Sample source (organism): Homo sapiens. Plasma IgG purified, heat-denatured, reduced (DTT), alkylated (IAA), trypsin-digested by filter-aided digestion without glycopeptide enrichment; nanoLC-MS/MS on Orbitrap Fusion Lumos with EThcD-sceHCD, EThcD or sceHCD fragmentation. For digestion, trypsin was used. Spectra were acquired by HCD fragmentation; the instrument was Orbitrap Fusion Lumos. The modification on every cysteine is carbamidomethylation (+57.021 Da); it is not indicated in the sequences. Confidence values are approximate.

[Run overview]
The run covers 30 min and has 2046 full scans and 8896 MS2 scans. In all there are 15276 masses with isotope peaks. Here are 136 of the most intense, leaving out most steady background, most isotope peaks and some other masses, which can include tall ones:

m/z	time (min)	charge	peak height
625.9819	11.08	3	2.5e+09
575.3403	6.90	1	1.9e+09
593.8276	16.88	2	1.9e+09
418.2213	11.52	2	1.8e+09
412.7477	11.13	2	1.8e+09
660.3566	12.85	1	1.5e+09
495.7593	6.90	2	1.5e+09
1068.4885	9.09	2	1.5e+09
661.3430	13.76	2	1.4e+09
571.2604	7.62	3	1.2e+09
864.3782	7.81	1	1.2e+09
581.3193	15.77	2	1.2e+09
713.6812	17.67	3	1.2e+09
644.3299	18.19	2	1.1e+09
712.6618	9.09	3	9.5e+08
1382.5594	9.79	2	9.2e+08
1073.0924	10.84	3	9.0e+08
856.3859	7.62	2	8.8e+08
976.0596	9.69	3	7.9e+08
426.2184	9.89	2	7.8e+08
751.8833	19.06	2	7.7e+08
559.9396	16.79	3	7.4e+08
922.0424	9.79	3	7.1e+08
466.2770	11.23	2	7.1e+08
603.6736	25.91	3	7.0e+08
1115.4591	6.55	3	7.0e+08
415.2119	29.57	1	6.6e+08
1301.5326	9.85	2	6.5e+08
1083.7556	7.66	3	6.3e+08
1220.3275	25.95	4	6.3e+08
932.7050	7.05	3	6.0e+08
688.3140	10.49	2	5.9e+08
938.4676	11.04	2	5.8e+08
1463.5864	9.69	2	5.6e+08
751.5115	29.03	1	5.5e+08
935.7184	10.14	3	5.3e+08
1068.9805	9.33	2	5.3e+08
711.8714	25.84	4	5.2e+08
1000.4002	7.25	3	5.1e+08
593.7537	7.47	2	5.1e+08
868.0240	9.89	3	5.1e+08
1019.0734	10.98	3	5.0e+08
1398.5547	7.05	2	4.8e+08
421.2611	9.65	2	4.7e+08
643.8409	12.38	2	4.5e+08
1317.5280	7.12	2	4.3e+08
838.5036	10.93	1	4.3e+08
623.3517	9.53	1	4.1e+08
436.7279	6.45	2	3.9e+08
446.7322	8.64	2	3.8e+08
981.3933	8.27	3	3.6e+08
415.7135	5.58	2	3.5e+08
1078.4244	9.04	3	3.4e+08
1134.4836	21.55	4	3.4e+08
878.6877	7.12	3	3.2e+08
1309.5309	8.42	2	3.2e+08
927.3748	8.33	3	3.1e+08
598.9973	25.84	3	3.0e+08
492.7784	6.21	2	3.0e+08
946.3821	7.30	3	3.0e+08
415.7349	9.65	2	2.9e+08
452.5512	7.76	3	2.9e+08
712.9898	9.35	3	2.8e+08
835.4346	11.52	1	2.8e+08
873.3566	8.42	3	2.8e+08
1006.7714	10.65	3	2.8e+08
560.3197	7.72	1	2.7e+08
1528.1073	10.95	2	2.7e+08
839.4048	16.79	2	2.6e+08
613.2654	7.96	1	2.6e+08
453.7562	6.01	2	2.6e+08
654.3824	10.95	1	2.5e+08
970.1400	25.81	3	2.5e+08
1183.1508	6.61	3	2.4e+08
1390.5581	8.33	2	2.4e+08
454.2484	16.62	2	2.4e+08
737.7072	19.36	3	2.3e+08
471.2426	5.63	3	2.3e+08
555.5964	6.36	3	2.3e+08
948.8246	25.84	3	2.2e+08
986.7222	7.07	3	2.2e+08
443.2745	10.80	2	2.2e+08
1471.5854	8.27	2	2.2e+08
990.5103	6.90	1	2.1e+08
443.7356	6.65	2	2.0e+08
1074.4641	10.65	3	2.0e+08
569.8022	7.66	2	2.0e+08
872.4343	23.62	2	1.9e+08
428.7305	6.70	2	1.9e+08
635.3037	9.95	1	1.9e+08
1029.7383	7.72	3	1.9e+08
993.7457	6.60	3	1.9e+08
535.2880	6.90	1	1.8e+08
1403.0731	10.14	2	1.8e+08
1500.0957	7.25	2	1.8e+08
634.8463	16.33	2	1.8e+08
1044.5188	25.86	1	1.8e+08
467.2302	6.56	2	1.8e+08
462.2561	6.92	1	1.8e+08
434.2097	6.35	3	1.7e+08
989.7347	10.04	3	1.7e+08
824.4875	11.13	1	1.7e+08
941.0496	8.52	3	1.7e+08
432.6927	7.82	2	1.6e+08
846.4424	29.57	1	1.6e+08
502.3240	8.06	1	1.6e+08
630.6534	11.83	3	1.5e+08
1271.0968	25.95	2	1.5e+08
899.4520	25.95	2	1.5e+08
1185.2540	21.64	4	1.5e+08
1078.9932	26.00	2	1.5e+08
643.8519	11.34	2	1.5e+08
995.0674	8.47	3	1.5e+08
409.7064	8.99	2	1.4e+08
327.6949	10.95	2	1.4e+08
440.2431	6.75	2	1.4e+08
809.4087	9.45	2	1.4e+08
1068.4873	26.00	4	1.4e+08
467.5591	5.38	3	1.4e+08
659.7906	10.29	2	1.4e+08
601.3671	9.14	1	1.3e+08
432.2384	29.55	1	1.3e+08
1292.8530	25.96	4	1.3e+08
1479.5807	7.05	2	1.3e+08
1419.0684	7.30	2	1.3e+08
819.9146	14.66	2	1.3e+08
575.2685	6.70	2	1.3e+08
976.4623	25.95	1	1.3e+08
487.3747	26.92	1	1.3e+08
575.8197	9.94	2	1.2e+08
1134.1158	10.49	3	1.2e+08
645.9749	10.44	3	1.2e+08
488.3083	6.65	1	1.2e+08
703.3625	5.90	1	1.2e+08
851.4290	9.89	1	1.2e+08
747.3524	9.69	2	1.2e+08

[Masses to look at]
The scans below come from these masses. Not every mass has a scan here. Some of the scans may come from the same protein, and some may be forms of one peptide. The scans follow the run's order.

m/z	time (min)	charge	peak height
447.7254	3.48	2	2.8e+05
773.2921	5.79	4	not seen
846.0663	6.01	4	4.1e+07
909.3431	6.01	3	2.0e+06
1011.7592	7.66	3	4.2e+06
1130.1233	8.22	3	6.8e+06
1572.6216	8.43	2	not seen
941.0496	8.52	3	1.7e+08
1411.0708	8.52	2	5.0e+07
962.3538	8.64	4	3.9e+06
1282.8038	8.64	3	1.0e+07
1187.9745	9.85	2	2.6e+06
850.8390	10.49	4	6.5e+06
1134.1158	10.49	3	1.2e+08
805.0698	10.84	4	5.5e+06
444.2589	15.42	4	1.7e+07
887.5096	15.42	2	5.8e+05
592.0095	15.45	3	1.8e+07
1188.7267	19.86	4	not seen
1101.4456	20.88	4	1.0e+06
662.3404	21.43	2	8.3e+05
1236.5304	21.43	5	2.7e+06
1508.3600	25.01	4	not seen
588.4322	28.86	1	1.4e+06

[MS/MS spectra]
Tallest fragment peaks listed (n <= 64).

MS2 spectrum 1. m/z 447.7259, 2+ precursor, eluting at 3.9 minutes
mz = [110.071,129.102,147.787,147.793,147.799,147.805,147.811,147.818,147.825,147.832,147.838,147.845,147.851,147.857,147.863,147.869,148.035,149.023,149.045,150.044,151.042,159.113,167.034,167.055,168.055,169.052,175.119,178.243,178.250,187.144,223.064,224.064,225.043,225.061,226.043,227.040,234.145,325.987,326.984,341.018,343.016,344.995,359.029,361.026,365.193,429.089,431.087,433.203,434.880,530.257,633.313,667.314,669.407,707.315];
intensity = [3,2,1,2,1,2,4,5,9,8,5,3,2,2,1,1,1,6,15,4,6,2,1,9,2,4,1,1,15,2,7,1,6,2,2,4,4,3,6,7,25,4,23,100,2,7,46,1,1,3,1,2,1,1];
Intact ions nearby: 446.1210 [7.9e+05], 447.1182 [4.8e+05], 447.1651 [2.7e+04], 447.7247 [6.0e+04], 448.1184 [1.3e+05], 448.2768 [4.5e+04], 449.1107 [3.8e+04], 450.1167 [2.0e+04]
Possible sequences: none found

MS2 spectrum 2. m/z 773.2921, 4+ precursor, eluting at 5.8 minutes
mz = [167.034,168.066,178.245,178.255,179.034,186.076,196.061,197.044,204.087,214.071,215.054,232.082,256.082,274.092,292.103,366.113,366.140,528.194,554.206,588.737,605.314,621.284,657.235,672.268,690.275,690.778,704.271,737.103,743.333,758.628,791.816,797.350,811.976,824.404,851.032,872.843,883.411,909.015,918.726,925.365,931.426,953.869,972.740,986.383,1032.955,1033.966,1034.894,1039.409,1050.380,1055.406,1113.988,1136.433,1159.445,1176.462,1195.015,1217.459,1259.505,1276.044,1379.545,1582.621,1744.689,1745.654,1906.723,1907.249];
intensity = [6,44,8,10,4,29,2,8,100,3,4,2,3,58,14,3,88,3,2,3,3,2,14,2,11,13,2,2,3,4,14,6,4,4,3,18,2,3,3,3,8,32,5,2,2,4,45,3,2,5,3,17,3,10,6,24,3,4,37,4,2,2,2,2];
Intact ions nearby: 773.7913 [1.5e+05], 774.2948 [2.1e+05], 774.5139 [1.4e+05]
Possible sequences:
* HN(HexNAc4Hex5NeuAc1)FSHCCSK [strong]
From: Afamin (AFM, P43652)
Peak annotations: y4+ at 554.206 | y7+ at 925.365 | y8+ at 1039.409 | oxonium HexNAc-2H2O at 168.066 | oxonium HexNAc-H2O at 186.076 | oxonium HexNAc at 204.087 | oxonium NeuAc-H2O at 274.092 | oxonium NeuAc at 292.103 | oxonium HexHexNAc at 366.140 | oxonium Hex2HexNAc at 528.194 | Y0++ at 588.737 | oxonium HexHexNAcNeuAc at 657.235 | Y1++ at 690.275 | Y2++ at 791.816 | Y3++ at 872.843 | Y4++ at 953.869 | Y5++ at 1034.894 | Y0+ at 1176.462 | Y1+ at 1379.545 | Y2+ at 1582.621 | Y3+ at 1744.689 | Y4+ at 1906.723 | Y1++ isotope at 690.778

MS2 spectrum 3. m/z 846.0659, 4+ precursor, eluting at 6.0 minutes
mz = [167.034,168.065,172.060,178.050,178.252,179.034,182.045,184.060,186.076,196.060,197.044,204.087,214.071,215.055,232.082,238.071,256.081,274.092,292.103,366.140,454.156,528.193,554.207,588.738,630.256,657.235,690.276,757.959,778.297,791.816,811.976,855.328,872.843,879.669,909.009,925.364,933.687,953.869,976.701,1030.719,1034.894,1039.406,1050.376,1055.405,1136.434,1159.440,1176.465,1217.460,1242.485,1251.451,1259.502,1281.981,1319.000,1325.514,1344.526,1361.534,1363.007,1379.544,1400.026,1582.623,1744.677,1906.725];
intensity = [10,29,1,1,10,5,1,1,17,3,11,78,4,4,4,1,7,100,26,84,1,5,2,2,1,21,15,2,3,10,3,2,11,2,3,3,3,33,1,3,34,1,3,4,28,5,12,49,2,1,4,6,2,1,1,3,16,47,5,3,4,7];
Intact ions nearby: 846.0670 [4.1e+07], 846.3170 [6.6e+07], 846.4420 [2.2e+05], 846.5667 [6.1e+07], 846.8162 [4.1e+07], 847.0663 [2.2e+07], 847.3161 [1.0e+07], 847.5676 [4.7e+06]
Possible sequences:
* HN(HexNAc4Hex5NeuAc2)FSHCCSK [strong]
From: Afamin (AFM, P43652)
Peak annotations: y4+ at 554.207 | y6+ at 778.297 | y7+ at 925.364 | y8+ at 1039.406 | oxonium HexNAc-2H2O at 168.065 | oxonium HexNAc-H2O at 186.076 | oxonium HexNAc at 204.087 | oxonium NeuAc-H2O at 274.092 | oxonium NeuAc at 292.103 | oxonium HexHexNAc at 366.140 | oxonium Hex2HexNAc at 528.193 | Y0++ at 588.738 | oxonium HexHexNAcNeuAc at 657.235 | Y1++ at 690.276 | Y2++ at 791.816 | Y3++ at 872.843 | Y4++ at 953.869 | Y5++ at 1034.894 | Y0+ at 1176.465 | Y1+ at 1379.544 | Y2+ at 1582.623 | Y3+ at 1744.677 | Y4+ at 1906.725

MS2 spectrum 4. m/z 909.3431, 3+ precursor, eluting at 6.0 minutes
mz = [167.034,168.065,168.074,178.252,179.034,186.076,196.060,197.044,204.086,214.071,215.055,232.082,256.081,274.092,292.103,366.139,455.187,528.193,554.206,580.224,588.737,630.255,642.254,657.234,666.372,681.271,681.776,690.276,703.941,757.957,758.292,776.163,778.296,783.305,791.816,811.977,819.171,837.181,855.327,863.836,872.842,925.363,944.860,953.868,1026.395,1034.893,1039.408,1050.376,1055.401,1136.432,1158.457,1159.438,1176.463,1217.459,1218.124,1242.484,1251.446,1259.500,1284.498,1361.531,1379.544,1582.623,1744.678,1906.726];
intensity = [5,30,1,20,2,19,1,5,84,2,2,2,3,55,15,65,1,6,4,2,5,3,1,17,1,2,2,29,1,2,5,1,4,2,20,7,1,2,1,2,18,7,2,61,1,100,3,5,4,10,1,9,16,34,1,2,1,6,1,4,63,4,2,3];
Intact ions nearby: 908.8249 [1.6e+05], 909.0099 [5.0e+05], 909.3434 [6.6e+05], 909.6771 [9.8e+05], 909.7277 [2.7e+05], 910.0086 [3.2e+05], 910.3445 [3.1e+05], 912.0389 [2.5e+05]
Possible sequences:
* HN(HexNAc3Hex4NeuAc1)FSHCCSK as its M+1 isotope [strong]
From: Afamin (AFM, P43652)
Peak annotations: y4+ at 554.206 | y6+ at 778.296 | y7+ at 925.363 | y8+ at 1039.408 | b6+ at 783.305 | oxonium HexNAc-2H2O at 168.065 | oxonium HexNAc-H2O at 186.076 | oxonium HexNAc at 204.086 | oxonium NeuAc-H2O at 274.092 | oxonium NeuAc at 292.103 | oxonium HexHexNAc at 366.139 | oxonium Hex2HexNAc at 528.193 | Y0++ at 588.737 | oxonium HexHexNAcNeuAc at 657.234 | Y1++ at 690.276 | Y2++ at 791.816 | Y3++ at 872.842 | Y4++ at 953.868 | Y5++ at 1034.893 | Y0+ at 1176.463 | Y1+ at 1379.544 | Y2+ at 1582.623 | Y3+ at 1744.678 | Y4+ at 1906.726

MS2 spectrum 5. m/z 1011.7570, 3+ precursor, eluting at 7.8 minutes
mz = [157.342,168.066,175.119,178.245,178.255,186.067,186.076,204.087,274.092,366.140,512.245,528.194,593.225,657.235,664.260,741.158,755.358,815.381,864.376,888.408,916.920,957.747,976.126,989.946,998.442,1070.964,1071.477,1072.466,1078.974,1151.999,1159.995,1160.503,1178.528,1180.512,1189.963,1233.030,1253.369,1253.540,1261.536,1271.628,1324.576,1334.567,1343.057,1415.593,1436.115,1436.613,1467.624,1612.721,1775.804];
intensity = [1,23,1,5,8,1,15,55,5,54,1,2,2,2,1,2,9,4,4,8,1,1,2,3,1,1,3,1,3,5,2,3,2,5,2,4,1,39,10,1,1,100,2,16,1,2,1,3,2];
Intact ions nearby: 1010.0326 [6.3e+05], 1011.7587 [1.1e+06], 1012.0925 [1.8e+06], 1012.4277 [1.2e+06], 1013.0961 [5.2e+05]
Possible sequences: unidentified

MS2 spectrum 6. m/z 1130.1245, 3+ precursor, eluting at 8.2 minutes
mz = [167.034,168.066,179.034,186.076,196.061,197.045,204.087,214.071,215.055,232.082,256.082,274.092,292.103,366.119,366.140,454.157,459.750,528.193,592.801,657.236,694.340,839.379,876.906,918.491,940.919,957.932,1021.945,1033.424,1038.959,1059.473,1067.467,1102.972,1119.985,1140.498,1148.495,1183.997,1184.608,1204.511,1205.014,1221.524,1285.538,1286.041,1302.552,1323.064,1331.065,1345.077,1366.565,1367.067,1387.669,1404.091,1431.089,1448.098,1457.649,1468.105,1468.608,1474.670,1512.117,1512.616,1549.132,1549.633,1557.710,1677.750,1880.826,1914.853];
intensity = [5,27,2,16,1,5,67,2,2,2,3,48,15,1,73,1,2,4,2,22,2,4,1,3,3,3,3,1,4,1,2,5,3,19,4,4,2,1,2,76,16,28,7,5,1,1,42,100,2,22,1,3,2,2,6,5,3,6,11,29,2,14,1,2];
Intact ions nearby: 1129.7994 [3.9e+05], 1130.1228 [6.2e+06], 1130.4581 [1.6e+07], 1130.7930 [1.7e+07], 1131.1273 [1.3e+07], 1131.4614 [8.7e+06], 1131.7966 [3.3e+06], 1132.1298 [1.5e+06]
Possible sequences: none found

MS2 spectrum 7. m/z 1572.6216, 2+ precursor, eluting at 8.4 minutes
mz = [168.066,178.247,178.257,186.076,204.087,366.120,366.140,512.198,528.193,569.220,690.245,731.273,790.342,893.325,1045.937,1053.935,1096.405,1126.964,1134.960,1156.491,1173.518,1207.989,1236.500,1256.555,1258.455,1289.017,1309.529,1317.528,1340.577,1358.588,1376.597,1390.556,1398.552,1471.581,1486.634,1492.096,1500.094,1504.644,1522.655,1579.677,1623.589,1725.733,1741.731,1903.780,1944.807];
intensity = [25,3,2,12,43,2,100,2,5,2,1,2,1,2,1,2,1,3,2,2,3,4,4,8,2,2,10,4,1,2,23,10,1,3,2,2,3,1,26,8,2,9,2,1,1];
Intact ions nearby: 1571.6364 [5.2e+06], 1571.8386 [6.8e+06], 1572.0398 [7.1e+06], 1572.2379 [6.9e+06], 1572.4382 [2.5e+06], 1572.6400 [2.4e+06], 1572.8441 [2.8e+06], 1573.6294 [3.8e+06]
Possible sequences: no reliable match

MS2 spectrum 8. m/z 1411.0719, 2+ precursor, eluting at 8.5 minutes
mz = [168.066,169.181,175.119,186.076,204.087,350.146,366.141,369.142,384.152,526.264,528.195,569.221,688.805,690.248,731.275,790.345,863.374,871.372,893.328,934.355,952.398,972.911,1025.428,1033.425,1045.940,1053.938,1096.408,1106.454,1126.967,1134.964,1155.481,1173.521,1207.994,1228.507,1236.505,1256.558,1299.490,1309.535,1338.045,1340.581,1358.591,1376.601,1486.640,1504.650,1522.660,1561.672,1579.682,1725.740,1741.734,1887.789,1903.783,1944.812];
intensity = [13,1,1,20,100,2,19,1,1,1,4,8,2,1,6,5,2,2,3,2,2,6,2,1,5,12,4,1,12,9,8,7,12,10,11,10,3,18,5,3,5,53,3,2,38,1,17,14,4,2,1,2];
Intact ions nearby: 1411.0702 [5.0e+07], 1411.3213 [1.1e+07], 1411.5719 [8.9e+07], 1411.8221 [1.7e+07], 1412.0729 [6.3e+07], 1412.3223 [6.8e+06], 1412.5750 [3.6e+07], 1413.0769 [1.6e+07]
Possible sequences:
* EEQFN(HexNAc5Hex3Fuc1)STYR [strong]
From: Immunoglobulin heavy constant gamma 4 (IGHG4, P01861)
Peak annotations: y1+ at 175.119 | y4+ at 526.264 | b3-H2O+ at 369.142 | oxonium HexNAc-2H2O at 168.066 | oxonium HexNAc-H2O at 186.076 | oxonium HexNAc at 204.087 | oxonium HexHexNAc at 366.141 | oxonium Hex2HexNAc at 528.195 | Y1++ at 688.805 | Y2++ at 790.345 | Y2+Fuc++ at 863.374 | Y3++ at 871.372 | Y4++ at 952.398 | Y5++ at 1033.425 | Y0+ at 1173.521 | Y1+ at 1376.601 | Y1+Fuc+ at 1522.660 | Y2+ at 1579.682 | Y2+Fuc+ at 1725.740 | Y3+ at 1741.734 | Y4+ at 1903.783

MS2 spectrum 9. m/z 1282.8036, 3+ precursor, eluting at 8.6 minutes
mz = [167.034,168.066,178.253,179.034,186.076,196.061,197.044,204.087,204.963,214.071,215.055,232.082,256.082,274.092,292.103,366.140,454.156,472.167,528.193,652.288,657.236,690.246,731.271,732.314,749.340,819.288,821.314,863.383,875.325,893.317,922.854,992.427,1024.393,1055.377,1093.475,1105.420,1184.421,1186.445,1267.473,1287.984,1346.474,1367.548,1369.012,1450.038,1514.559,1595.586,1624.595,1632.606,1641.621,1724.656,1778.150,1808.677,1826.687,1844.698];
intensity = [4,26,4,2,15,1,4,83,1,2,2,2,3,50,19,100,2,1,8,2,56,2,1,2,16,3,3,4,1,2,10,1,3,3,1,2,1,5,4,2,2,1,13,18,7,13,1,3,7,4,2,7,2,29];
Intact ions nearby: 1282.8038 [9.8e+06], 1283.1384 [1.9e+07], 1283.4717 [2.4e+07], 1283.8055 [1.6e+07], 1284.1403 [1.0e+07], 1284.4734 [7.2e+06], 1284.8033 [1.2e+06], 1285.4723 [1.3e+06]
Possible sequences:
* N(HexNAc4Hex5NeuAc2)CCNTENPPGCYR [strong]
From: Afamin (AFM, P43652)
Peak annotations: y5+ at 652.288 | y6+ at 749.340 | y7+ at 863.383 | y8+ at 992.427 | y9+ at 1093.475 | y11+ at 1367.548 | y6-NH3+ at 732.314 | oxonium HexNAc-2H2O at 168.066 | oxonium HexNAc-H2O at 186.076 | oxonium HexNAc at 204.087 | oxonium NeuAc-H2O at 274.092 | oxonium NeuAc at 292.103 | oxonium HexHexNAc at 366.140 | oxonium Hex2HexNAc at 528.193 | oxonium HexHexNAcNeuAc at 657.236 | Y0++ at 821.314 | Y1++ at 922.854 | Y2++ at 1024.393 | Y3++ at 1105.420 | Y4++ at 1186.445 | Y5++ at 1267.473 | Y0+ at 1641.621 | Y1+ at 1844.698

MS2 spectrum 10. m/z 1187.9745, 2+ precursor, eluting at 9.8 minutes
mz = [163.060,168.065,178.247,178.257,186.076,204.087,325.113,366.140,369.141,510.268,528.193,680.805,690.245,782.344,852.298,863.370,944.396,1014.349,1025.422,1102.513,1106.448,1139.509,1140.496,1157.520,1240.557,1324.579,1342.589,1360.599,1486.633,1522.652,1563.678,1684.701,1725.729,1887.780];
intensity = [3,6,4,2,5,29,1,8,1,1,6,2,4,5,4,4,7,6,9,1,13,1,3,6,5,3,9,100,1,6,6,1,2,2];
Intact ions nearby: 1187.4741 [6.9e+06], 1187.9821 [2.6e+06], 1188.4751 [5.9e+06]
Possible sequences: not identified

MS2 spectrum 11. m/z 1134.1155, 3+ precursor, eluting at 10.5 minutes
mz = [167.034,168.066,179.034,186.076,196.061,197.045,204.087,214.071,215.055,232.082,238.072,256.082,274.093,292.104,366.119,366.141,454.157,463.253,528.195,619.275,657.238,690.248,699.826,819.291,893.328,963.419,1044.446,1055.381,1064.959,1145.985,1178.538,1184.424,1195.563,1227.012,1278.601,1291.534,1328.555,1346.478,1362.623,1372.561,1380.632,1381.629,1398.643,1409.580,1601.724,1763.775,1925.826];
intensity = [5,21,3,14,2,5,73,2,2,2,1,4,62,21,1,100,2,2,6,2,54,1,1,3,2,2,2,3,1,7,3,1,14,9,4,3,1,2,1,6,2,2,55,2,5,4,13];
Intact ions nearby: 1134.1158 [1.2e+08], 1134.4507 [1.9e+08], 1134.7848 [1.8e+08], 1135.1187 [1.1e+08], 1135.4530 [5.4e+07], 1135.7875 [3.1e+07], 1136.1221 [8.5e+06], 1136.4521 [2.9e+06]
Possible sequences:
* DIENFN(HexNAc4Hex5NeuAc2)STQK [strong]
From: Afamin (AFM, P43652)
Peak annotations: y4+ at 463.253 | b5+ at 619.275 | oxonium HexNAc-2H2O at 168.066 | oxonium HexNAc-H2O at 186.076 | oxonium HexNAc at 204.087 | oxonium NeuAc-H2O at 274.093 | oxonium NeuAc at 292.104 | oxonium HexHexNAc at 366.141 | oxonium Hex2HexNAc at 528.195 | oxonium HexHexNAcNeuAc at 657.238 | Y1++ at 699.826 | Y4++ at 963.419 | Y5++ at 1044.446 | Y0+ at 1195.563 | Y1+ at 1398.643 | Y2+ at 1601.724 | Y3+ at 1763.775 | Y4+ at 1925.826

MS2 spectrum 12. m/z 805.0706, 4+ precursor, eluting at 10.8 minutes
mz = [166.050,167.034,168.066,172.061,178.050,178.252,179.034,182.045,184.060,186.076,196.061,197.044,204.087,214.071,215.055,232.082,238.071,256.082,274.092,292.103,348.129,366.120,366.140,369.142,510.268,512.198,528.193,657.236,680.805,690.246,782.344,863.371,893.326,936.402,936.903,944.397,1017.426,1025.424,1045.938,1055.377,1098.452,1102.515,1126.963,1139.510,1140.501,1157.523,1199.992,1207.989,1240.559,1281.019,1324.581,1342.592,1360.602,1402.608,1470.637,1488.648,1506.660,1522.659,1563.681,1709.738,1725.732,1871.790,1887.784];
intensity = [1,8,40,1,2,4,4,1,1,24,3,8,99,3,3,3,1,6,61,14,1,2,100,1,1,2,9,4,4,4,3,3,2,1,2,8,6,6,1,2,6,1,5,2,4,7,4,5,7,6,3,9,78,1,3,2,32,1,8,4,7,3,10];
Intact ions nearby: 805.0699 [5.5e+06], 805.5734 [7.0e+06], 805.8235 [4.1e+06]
Possible sequences: unknown

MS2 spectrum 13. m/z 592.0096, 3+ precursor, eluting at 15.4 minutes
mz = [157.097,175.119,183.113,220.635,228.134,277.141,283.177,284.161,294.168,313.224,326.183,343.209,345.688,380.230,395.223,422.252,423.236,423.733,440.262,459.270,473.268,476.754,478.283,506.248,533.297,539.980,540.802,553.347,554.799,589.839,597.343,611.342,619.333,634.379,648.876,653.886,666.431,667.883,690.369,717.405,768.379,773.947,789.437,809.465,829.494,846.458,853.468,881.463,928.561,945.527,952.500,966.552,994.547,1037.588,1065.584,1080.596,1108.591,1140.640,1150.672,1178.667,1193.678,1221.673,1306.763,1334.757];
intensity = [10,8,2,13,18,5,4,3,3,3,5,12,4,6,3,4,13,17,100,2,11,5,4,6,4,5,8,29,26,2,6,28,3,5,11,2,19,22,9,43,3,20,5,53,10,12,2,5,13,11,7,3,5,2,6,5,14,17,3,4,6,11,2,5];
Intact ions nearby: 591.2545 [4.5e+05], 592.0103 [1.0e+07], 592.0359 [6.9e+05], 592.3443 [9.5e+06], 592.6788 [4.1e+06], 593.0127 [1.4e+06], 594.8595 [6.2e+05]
Possible sequences:
* GVALHRPDVYLLPPAR [very strong]
From: Immunoglobulin heavy constant mu (IGHM, P01871) (or a close relative)
Peak annotations: y1+ at 175.119 | y3+ at 343.209 | y4+ at 440.262 | y4++ at 220.635 | y5+ at 553.347 | y6+ at 666.431 | y7+ at 829.494 | y8+ at 928.561 | y10+ at 1140.640 | y11++ at 648.876 | y12++ at 717.405 | y13++ at 773.947 | y14++ at 809.465 | y14+++ at 539.980 | b2+ at 157.097 | b3+ at 228.134 | b5+ at 478.283 | b6+ at 634.379 | b8+ at 846.458 | b8++ at 423.733 | b9+ at 945.527 | b9++ at 473.268 | b10+ at 1108.591 | b10++ at 554.799 | b11+ at 1221.673 | b11++ at 611.342 | b12+ at 1334.757 | b12++ at 667.883 | y3-NH3+ at 326.183 | y4-H2O+ at 422.252 | y4-NH3+ at 423.236 | a10+ at 1080.596 | a11+ at 1193.678 | a12+ at 1306.763 | internal HR at 294.168 | internal HRPD at 506.248

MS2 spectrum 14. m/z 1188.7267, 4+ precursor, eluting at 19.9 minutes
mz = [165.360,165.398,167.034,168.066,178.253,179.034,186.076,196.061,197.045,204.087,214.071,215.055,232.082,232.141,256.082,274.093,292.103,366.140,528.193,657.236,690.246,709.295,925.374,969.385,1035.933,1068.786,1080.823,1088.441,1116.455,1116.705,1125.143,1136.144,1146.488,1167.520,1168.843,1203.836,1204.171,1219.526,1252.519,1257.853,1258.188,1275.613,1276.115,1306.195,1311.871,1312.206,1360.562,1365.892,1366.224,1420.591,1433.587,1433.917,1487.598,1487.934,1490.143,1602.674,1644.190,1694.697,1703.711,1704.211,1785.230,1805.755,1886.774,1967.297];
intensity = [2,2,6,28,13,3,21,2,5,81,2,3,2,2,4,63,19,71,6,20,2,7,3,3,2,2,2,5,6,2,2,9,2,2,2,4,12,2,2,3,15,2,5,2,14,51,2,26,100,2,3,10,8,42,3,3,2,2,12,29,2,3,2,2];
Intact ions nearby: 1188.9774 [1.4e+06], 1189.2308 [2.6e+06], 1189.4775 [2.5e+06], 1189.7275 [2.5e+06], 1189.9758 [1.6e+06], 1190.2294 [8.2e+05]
Possible sequences: no reliable match

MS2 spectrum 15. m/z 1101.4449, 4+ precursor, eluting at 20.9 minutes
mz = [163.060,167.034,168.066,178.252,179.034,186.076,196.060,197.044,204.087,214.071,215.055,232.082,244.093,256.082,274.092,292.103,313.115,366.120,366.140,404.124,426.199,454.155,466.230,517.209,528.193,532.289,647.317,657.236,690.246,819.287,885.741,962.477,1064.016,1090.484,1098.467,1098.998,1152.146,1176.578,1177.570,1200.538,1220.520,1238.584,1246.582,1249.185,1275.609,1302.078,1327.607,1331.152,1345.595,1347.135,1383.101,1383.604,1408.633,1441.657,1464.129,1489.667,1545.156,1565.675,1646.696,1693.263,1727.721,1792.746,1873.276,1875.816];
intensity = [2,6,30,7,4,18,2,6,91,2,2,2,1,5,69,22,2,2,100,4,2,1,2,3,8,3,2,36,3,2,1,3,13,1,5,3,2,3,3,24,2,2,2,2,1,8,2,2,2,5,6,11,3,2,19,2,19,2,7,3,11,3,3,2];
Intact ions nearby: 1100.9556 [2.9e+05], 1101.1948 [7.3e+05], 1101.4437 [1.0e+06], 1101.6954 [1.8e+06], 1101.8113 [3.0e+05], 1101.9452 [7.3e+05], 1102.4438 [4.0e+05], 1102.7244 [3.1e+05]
Possible sequences:
* DQCIVDDITYNVN(HexNAc4Hex5NeuAc2)DTFHK as its M+1 isotope [strong]
From: Fibronectin (FN1, P02751)
Peak annotations: y4+ at 532.289 | y5+ at 647.317 | y10+ at 1238.584 | b2+ at 244.093 | b3+ at 404.124 | b4+ at 517.209 | oxonium HexNAc-2H2O at 168.066 | oxonium HexNAc-H2O at 186.076 | oxonium HexNAc at 204.087 | oxonium NeuAc-H2O at 274.092 | oxonium NeuAc at 292.103 | oxonium HexHexNAc at 366.140 | oxonium Hex2HexNAc at 528.193 | oxonium HexHexNAcNeuAc at 657.236 | Y0++ at 1098.998 | Y1++ at 1200.538 | Y2++ at 1302.078 | Y3++ at 1383.101 | Y4++ at 1464.129 | Y5++ at 1545.156 | Y3++ isotope at 1383.604

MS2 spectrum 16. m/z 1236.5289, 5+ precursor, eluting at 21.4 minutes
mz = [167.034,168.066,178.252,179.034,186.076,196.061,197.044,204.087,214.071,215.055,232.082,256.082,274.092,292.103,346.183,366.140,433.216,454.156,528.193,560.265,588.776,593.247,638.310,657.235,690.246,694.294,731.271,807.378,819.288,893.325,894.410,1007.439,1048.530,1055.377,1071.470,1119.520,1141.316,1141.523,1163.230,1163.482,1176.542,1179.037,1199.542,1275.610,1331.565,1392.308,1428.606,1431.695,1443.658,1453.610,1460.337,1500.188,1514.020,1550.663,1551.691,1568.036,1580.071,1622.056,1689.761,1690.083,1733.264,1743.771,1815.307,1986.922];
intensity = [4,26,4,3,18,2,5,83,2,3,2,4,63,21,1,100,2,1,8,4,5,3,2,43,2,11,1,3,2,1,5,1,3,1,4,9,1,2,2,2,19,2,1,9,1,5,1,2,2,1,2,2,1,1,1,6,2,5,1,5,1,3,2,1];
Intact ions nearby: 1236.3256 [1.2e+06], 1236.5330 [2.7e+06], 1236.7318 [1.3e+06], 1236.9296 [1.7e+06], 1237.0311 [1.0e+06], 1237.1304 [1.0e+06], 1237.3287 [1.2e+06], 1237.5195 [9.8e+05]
Possible sequences:
* LSVDKDQYVEPEN(HexNAc4Hex5NeuAc2)VTIQCDSGYGVVGPQSITCSGNR as its M+2 isotope [strong]
From: C4b-binding protein alpha chain (C4BPA, P04003)
Peak annotations: y3+ at 346.183 | y4+ at 433.216 | y5+ at 593.247 | y6+ at 694.294 | y7+ at 807.378 | y8+ at 894.410 | y10+ at 1119.520 | y10++ at 560.265 | y11+ at 1176.542 | y11++ at 588.776 | y12+ at 1275.610 | y12++ at 638.310 | y14+ at 1431.695 | y19++ at 1007.439 | y20++ at 1071.470 | b9+ at 1048.530 | oxonium HexNAc-2H2O at 168.066 | oxonium HexNAc-H2O at 186.076 | oxonium HexNAc at 204.087 | oxonium NeuAc-H2O at 274.092 | oxonium NeuAc at 292.103 | oxonium HexHexNAc at 366.140 | oxonium Hex2HexNAc at 528.193 | oxonium HexHexNAcNeuAc at 657.235 | Y1+++ at 1392.308 | Y3+++ at 1514.020 | Y4+++ at 1568.036 | Y5+++ at 1622.056

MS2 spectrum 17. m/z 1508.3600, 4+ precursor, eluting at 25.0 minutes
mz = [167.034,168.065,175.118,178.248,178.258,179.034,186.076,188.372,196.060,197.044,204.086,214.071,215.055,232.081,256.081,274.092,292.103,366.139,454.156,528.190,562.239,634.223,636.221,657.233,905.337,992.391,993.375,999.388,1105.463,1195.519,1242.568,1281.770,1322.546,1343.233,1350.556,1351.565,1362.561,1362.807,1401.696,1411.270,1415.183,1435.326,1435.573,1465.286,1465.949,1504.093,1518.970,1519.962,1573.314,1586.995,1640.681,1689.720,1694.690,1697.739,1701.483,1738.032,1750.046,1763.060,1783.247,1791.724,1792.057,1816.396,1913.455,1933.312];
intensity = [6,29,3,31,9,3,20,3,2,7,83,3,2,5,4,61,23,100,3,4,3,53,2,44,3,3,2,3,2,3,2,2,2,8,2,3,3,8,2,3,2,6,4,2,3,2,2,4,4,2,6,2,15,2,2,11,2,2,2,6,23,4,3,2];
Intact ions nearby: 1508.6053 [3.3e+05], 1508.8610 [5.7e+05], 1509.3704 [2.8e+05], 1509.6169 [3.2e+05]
Possible sequences:
* SRDCDPPGNPVHGYFEGNN(HexNAc4Hex5NeuAc2)FTLGSTISYYCEDR as its M+1 isotope [strong]
From: C4b-binding protein beta chain (C4BPB, P20851)
Peak annotations: y1+ at 175.118 | y6+ at 905.337 | y7+ at 992.391 | y8+ at 1105.463 | y11+ at 1350.556 | b5+ at 634.223 | b9+ at 999.388 | b11+ at 1195.519 | b25-H2O++ at 1351.565 | oxonium HexNAc-2H2O at 168.065 | oxonium HexNAc-H2O at 186.076 | oxonium HexNAc at 204.086 | oxonium NeuAc-H2O at 274.092 | oxonium NeuAc at 292.103 | oxonium HexHexNAc at 366.139 | oxonium Hex2HexNAc at 528.190 | oxonium HexHexNAcNeuAc at 657.233 | Y1+++ at 1343.233 | Y4+++ at 1518.970

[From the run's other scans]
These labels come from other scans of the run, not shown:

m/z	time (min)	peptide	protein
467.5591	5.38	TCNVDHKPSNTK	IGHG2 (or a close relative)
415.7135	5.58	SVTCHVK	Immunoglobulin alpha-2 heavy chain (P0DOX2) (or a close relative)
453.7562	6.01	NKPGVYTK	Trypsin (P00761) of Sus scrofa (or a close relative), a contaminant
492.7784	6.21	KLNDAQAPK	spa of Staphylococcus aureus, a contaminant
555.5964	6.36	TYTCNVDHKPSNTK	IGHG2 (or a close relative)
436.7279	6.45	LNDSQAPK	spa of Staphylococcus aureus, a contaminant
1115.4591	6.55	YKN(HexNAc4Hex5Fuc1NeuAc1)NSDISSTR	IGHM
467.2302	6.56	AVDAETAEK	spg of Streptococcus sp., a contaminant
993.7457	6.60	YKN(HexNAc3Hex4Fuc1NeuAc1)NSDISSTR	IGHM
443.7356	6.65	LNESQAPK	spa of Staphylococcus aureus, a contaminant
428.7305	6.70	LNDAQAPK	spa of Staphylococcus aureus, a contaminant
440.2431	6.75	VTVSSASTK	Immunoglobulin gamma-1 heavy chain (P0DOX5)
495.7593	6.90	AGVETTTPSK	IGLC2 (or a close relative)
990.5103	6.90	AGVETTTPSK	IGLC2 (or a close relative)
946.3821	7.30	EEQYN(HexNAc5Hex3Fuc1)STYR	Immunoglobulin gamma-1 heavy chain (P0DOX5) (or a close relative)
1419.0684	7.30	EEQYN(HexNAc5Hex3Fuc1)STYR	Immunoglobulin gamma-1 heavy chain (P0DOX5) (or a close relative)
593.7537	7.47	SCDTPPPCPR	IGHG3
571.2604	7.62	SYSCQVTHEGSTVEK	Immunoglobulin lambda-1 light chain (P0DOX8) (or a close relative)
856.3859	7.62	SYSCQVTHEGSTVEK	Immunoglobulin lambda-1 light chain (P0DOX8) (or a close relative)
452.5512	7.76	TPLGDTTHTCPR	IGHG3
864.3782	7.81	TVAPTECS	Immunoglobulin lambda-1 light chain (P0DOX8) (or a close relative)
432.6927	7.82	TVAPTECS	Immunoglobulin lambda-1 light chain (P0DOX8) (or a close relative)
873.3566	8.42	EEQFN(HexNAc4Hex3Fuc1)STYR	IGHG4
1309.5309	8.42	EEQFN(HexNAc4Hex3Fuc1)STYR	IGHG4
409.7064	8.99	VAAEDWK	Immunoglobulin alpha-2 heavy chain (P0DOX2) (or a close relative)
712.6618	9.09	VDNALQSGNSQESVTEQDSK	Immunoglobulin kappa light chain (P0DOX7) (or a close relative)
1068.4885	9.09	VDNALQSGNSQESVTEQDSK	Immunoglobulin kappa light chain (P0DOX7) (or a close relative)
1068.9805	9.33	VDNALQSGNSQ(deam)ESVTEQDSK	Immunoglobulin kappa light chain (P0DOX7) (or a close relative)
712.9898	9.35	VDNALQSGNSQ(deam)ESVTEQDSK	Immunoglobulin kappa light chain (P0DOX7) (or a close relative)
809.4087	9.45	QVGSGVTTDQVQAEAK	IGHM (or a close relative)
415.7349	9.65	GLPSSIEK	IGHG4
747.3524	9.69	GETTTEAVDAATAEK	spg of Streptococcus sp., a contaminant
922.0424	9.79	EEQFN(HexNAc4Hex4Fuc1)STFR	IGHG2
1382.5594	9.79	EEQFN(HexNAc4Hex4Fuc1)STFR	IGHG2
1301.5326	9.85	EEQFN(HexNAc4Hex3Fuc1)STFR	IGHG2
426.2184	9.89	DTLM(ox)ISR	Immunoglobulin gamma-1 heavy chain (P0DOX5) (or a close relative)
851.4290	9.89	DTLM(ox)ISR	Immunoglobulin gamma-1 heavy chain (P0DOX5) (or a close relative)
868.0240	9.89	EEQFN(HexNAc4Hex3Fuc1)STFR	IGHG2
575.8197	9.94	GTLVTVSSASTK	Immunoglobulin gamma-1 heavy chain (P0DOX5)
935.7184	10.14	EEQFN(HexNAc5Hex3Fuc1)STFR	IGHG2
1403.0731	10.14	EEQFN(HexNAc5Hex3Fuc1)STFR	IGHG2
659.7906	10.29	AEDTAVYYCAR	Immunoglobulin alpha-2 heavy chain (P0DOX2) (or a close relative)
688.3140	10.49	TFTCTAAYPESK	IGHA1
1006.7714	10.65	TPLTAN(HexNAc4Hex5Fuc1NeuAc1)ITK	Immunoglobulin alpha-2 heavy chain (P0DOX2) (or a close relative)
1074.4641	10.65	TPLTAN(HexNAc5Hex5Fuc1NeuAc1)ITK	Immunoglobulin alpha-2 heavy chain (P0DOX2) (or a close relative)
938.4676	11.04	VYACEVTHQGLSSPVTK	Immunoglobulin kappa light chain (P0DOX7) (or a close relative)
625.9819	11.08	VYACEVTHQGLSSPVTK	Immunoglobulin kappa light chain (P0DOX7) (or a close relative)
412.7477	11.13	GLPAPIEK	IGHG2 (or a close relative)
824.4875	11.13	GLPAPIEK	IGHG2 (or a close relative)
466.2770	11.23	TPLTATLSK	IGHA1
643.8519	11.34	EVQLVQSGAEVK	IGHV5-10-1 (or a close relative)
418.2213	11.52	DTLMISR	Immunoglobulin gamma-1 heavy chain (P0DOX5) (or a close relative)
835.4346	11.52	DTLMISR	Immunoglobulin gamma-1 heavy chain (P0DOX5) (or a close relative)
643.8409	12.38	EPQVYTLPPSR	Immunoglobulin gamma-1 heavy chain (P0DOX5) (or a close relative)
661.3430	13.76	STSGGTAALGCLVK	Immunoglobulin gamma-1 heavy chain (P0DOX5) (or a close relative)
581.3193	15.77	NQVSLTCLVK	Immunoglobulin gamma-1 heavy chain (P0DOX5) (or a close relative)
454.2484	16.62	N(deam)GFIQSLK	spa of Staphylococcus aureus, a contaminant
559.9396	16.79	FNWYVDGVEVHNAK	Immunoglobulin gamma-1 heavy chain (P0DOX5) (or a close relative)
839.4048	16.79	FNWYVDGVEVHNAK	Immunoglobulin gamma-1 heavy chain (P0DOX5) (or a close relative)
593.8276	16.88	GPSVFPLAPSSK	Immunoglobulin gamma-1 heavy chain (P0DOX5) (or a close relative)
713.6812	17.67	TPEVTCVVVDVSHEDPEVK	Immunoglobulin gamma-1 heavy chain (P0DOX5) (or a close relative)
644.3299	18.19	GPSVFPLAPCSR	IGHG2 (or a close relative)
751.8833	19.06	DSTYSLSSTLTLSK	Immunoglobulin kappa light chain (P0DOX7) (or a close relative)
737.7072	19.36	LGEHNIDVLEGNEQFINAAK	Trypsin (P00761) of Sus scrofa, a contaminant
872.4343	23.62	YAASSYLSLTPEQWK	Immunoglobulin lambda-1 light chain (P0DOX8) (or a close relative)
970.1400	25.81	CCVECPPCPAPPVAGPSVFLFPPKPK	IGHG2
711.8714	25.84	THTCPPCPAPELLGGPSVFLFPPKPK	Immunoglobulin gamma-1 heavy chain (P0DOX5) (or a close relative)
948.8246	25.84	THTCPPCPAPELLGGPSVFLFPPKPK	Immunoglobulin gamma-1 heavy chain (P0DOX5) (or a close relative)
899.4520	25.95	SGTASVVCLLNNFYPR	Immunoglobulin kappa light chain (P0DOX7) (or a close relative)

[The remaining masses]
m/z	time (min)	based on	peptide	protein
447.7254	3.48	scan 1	no label	-
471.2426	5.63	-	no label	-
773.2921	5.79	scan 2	HN(HexNAc4Hex5NeuAc1)FSHCCSK	AFM
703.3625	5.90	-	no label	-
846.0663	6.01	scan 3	HN(HexNAc4Hex5NeuAc2)FSHCCSK	AFM
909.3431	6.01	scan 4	HN(HexNAc3Hex4NeuAc1)FSHCCSK as its M+1 isotope	AFM
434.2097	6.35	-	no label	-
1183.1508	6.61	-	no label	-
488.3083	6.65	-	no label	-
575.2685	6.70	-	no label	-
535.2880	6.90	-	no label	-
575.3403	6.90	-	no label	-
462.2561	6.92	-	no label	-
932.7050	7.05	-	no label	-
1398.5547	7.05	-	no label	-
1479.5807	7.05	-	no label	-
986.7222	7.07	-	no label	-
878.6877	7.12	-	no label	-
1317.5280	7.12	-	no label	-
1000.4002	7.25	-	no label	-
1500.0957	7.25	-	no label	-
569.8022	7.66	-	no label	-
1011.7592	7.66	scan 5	no label	-
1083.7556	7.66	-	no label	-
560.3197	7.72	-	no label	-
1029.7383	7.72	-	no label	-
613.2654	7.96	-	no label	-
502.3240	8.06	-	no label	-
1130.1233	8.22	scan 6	no label	-
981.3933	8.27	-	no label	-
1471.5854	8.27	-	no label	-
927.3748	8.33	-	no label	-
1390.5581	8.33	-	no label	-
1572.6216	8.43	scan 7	no label	-
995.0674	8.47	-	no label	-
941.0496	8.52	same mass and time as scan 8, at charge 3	EEQFN(HexNAc5Hex3Fuc1)STYR	IGHG4
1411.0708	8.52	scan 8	EEQFN(HexNAc5Hex3Fuc1)STYR	IGHG4
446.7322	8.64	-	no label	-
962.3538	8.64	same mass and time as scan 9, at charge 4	N(HexNAc4Hex5NeuAc2)CCNTENPPGCYR	AFM
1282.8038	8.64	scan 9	N(HexNAc4Hex5NeuAc2)CCNTENPPGCYR	AFM
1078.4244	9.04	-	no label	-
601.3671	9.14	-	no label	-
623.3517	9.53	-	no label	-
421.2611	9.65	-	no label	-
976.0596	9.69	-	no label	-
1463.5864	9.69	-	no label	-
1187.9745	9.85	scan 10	no label	-
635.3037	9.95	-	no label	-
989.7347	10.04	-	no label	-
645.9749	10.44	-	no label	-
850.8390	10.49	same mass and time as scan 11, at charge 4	DIENFN(HexNAc4Hex5NeuAc2)STQK	AFM
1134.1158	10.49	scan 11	DIENFN(HexNAc4Hex5NeuAc2)STQK	AFM
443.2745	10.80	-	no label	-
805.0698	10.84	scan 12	no label	-
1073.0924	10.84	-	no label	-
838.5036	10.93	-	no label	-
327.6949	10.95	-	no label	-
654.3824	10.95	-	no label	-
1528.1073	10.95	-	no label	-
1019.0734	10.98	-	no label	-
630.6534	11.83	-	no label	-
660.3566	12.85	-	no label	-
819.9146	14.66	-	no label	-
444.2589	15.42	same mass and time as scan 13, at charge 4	GVALHRPDVYLLPPAR	IGHM (or a close relative)
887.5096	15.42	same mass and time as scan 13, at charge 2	GVALHRPDVYLLPPAR	IGHM (or a close relative)
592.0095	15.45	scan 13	GVALHRPDVYLLPPAR	IGHM (or a close relative)
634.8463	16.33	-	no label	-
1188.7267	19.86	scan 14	no label	-
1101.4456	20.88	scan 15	DQCIVDDITYNVN(HexNAc4Hex5NeuAc2)DTFHK as its M+1 isotope	FN1
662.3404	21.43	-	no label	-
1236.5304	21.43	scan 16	LSVDKDQYVEPEN(HexNAc4Hex5NeuAc2)VTIQCDSGYGVVGPQSITCSGNR as its M+2 isotope	C4BPA
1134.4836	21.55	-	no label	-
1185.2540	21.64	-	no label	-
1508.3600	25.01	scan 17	SRDCDPPGNPVHGYFEGNN(HexNAc4Hex5NeuAc2)FTLGSTISYYCEDR as its M+1 isotope	C4BPB
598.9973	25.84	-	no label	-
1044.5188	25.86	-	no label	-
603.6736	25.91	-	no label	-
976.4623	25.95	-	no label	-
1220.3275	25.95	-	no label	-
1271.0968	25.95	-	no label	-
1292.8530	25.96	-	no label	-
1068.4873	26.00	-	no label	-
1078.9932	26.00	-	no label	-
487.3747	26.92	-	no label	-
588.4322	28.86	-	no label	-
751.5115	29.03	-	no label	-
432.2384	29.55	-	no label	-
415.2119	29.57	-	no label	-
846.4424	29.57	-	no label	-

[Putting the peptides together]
- Scans 2, 3, 4, 9 and 11: 3 peptides of Afamin (AFM, P43652). These scans cover residues 28-37, 108-116 and 383-395 of its 599 residues.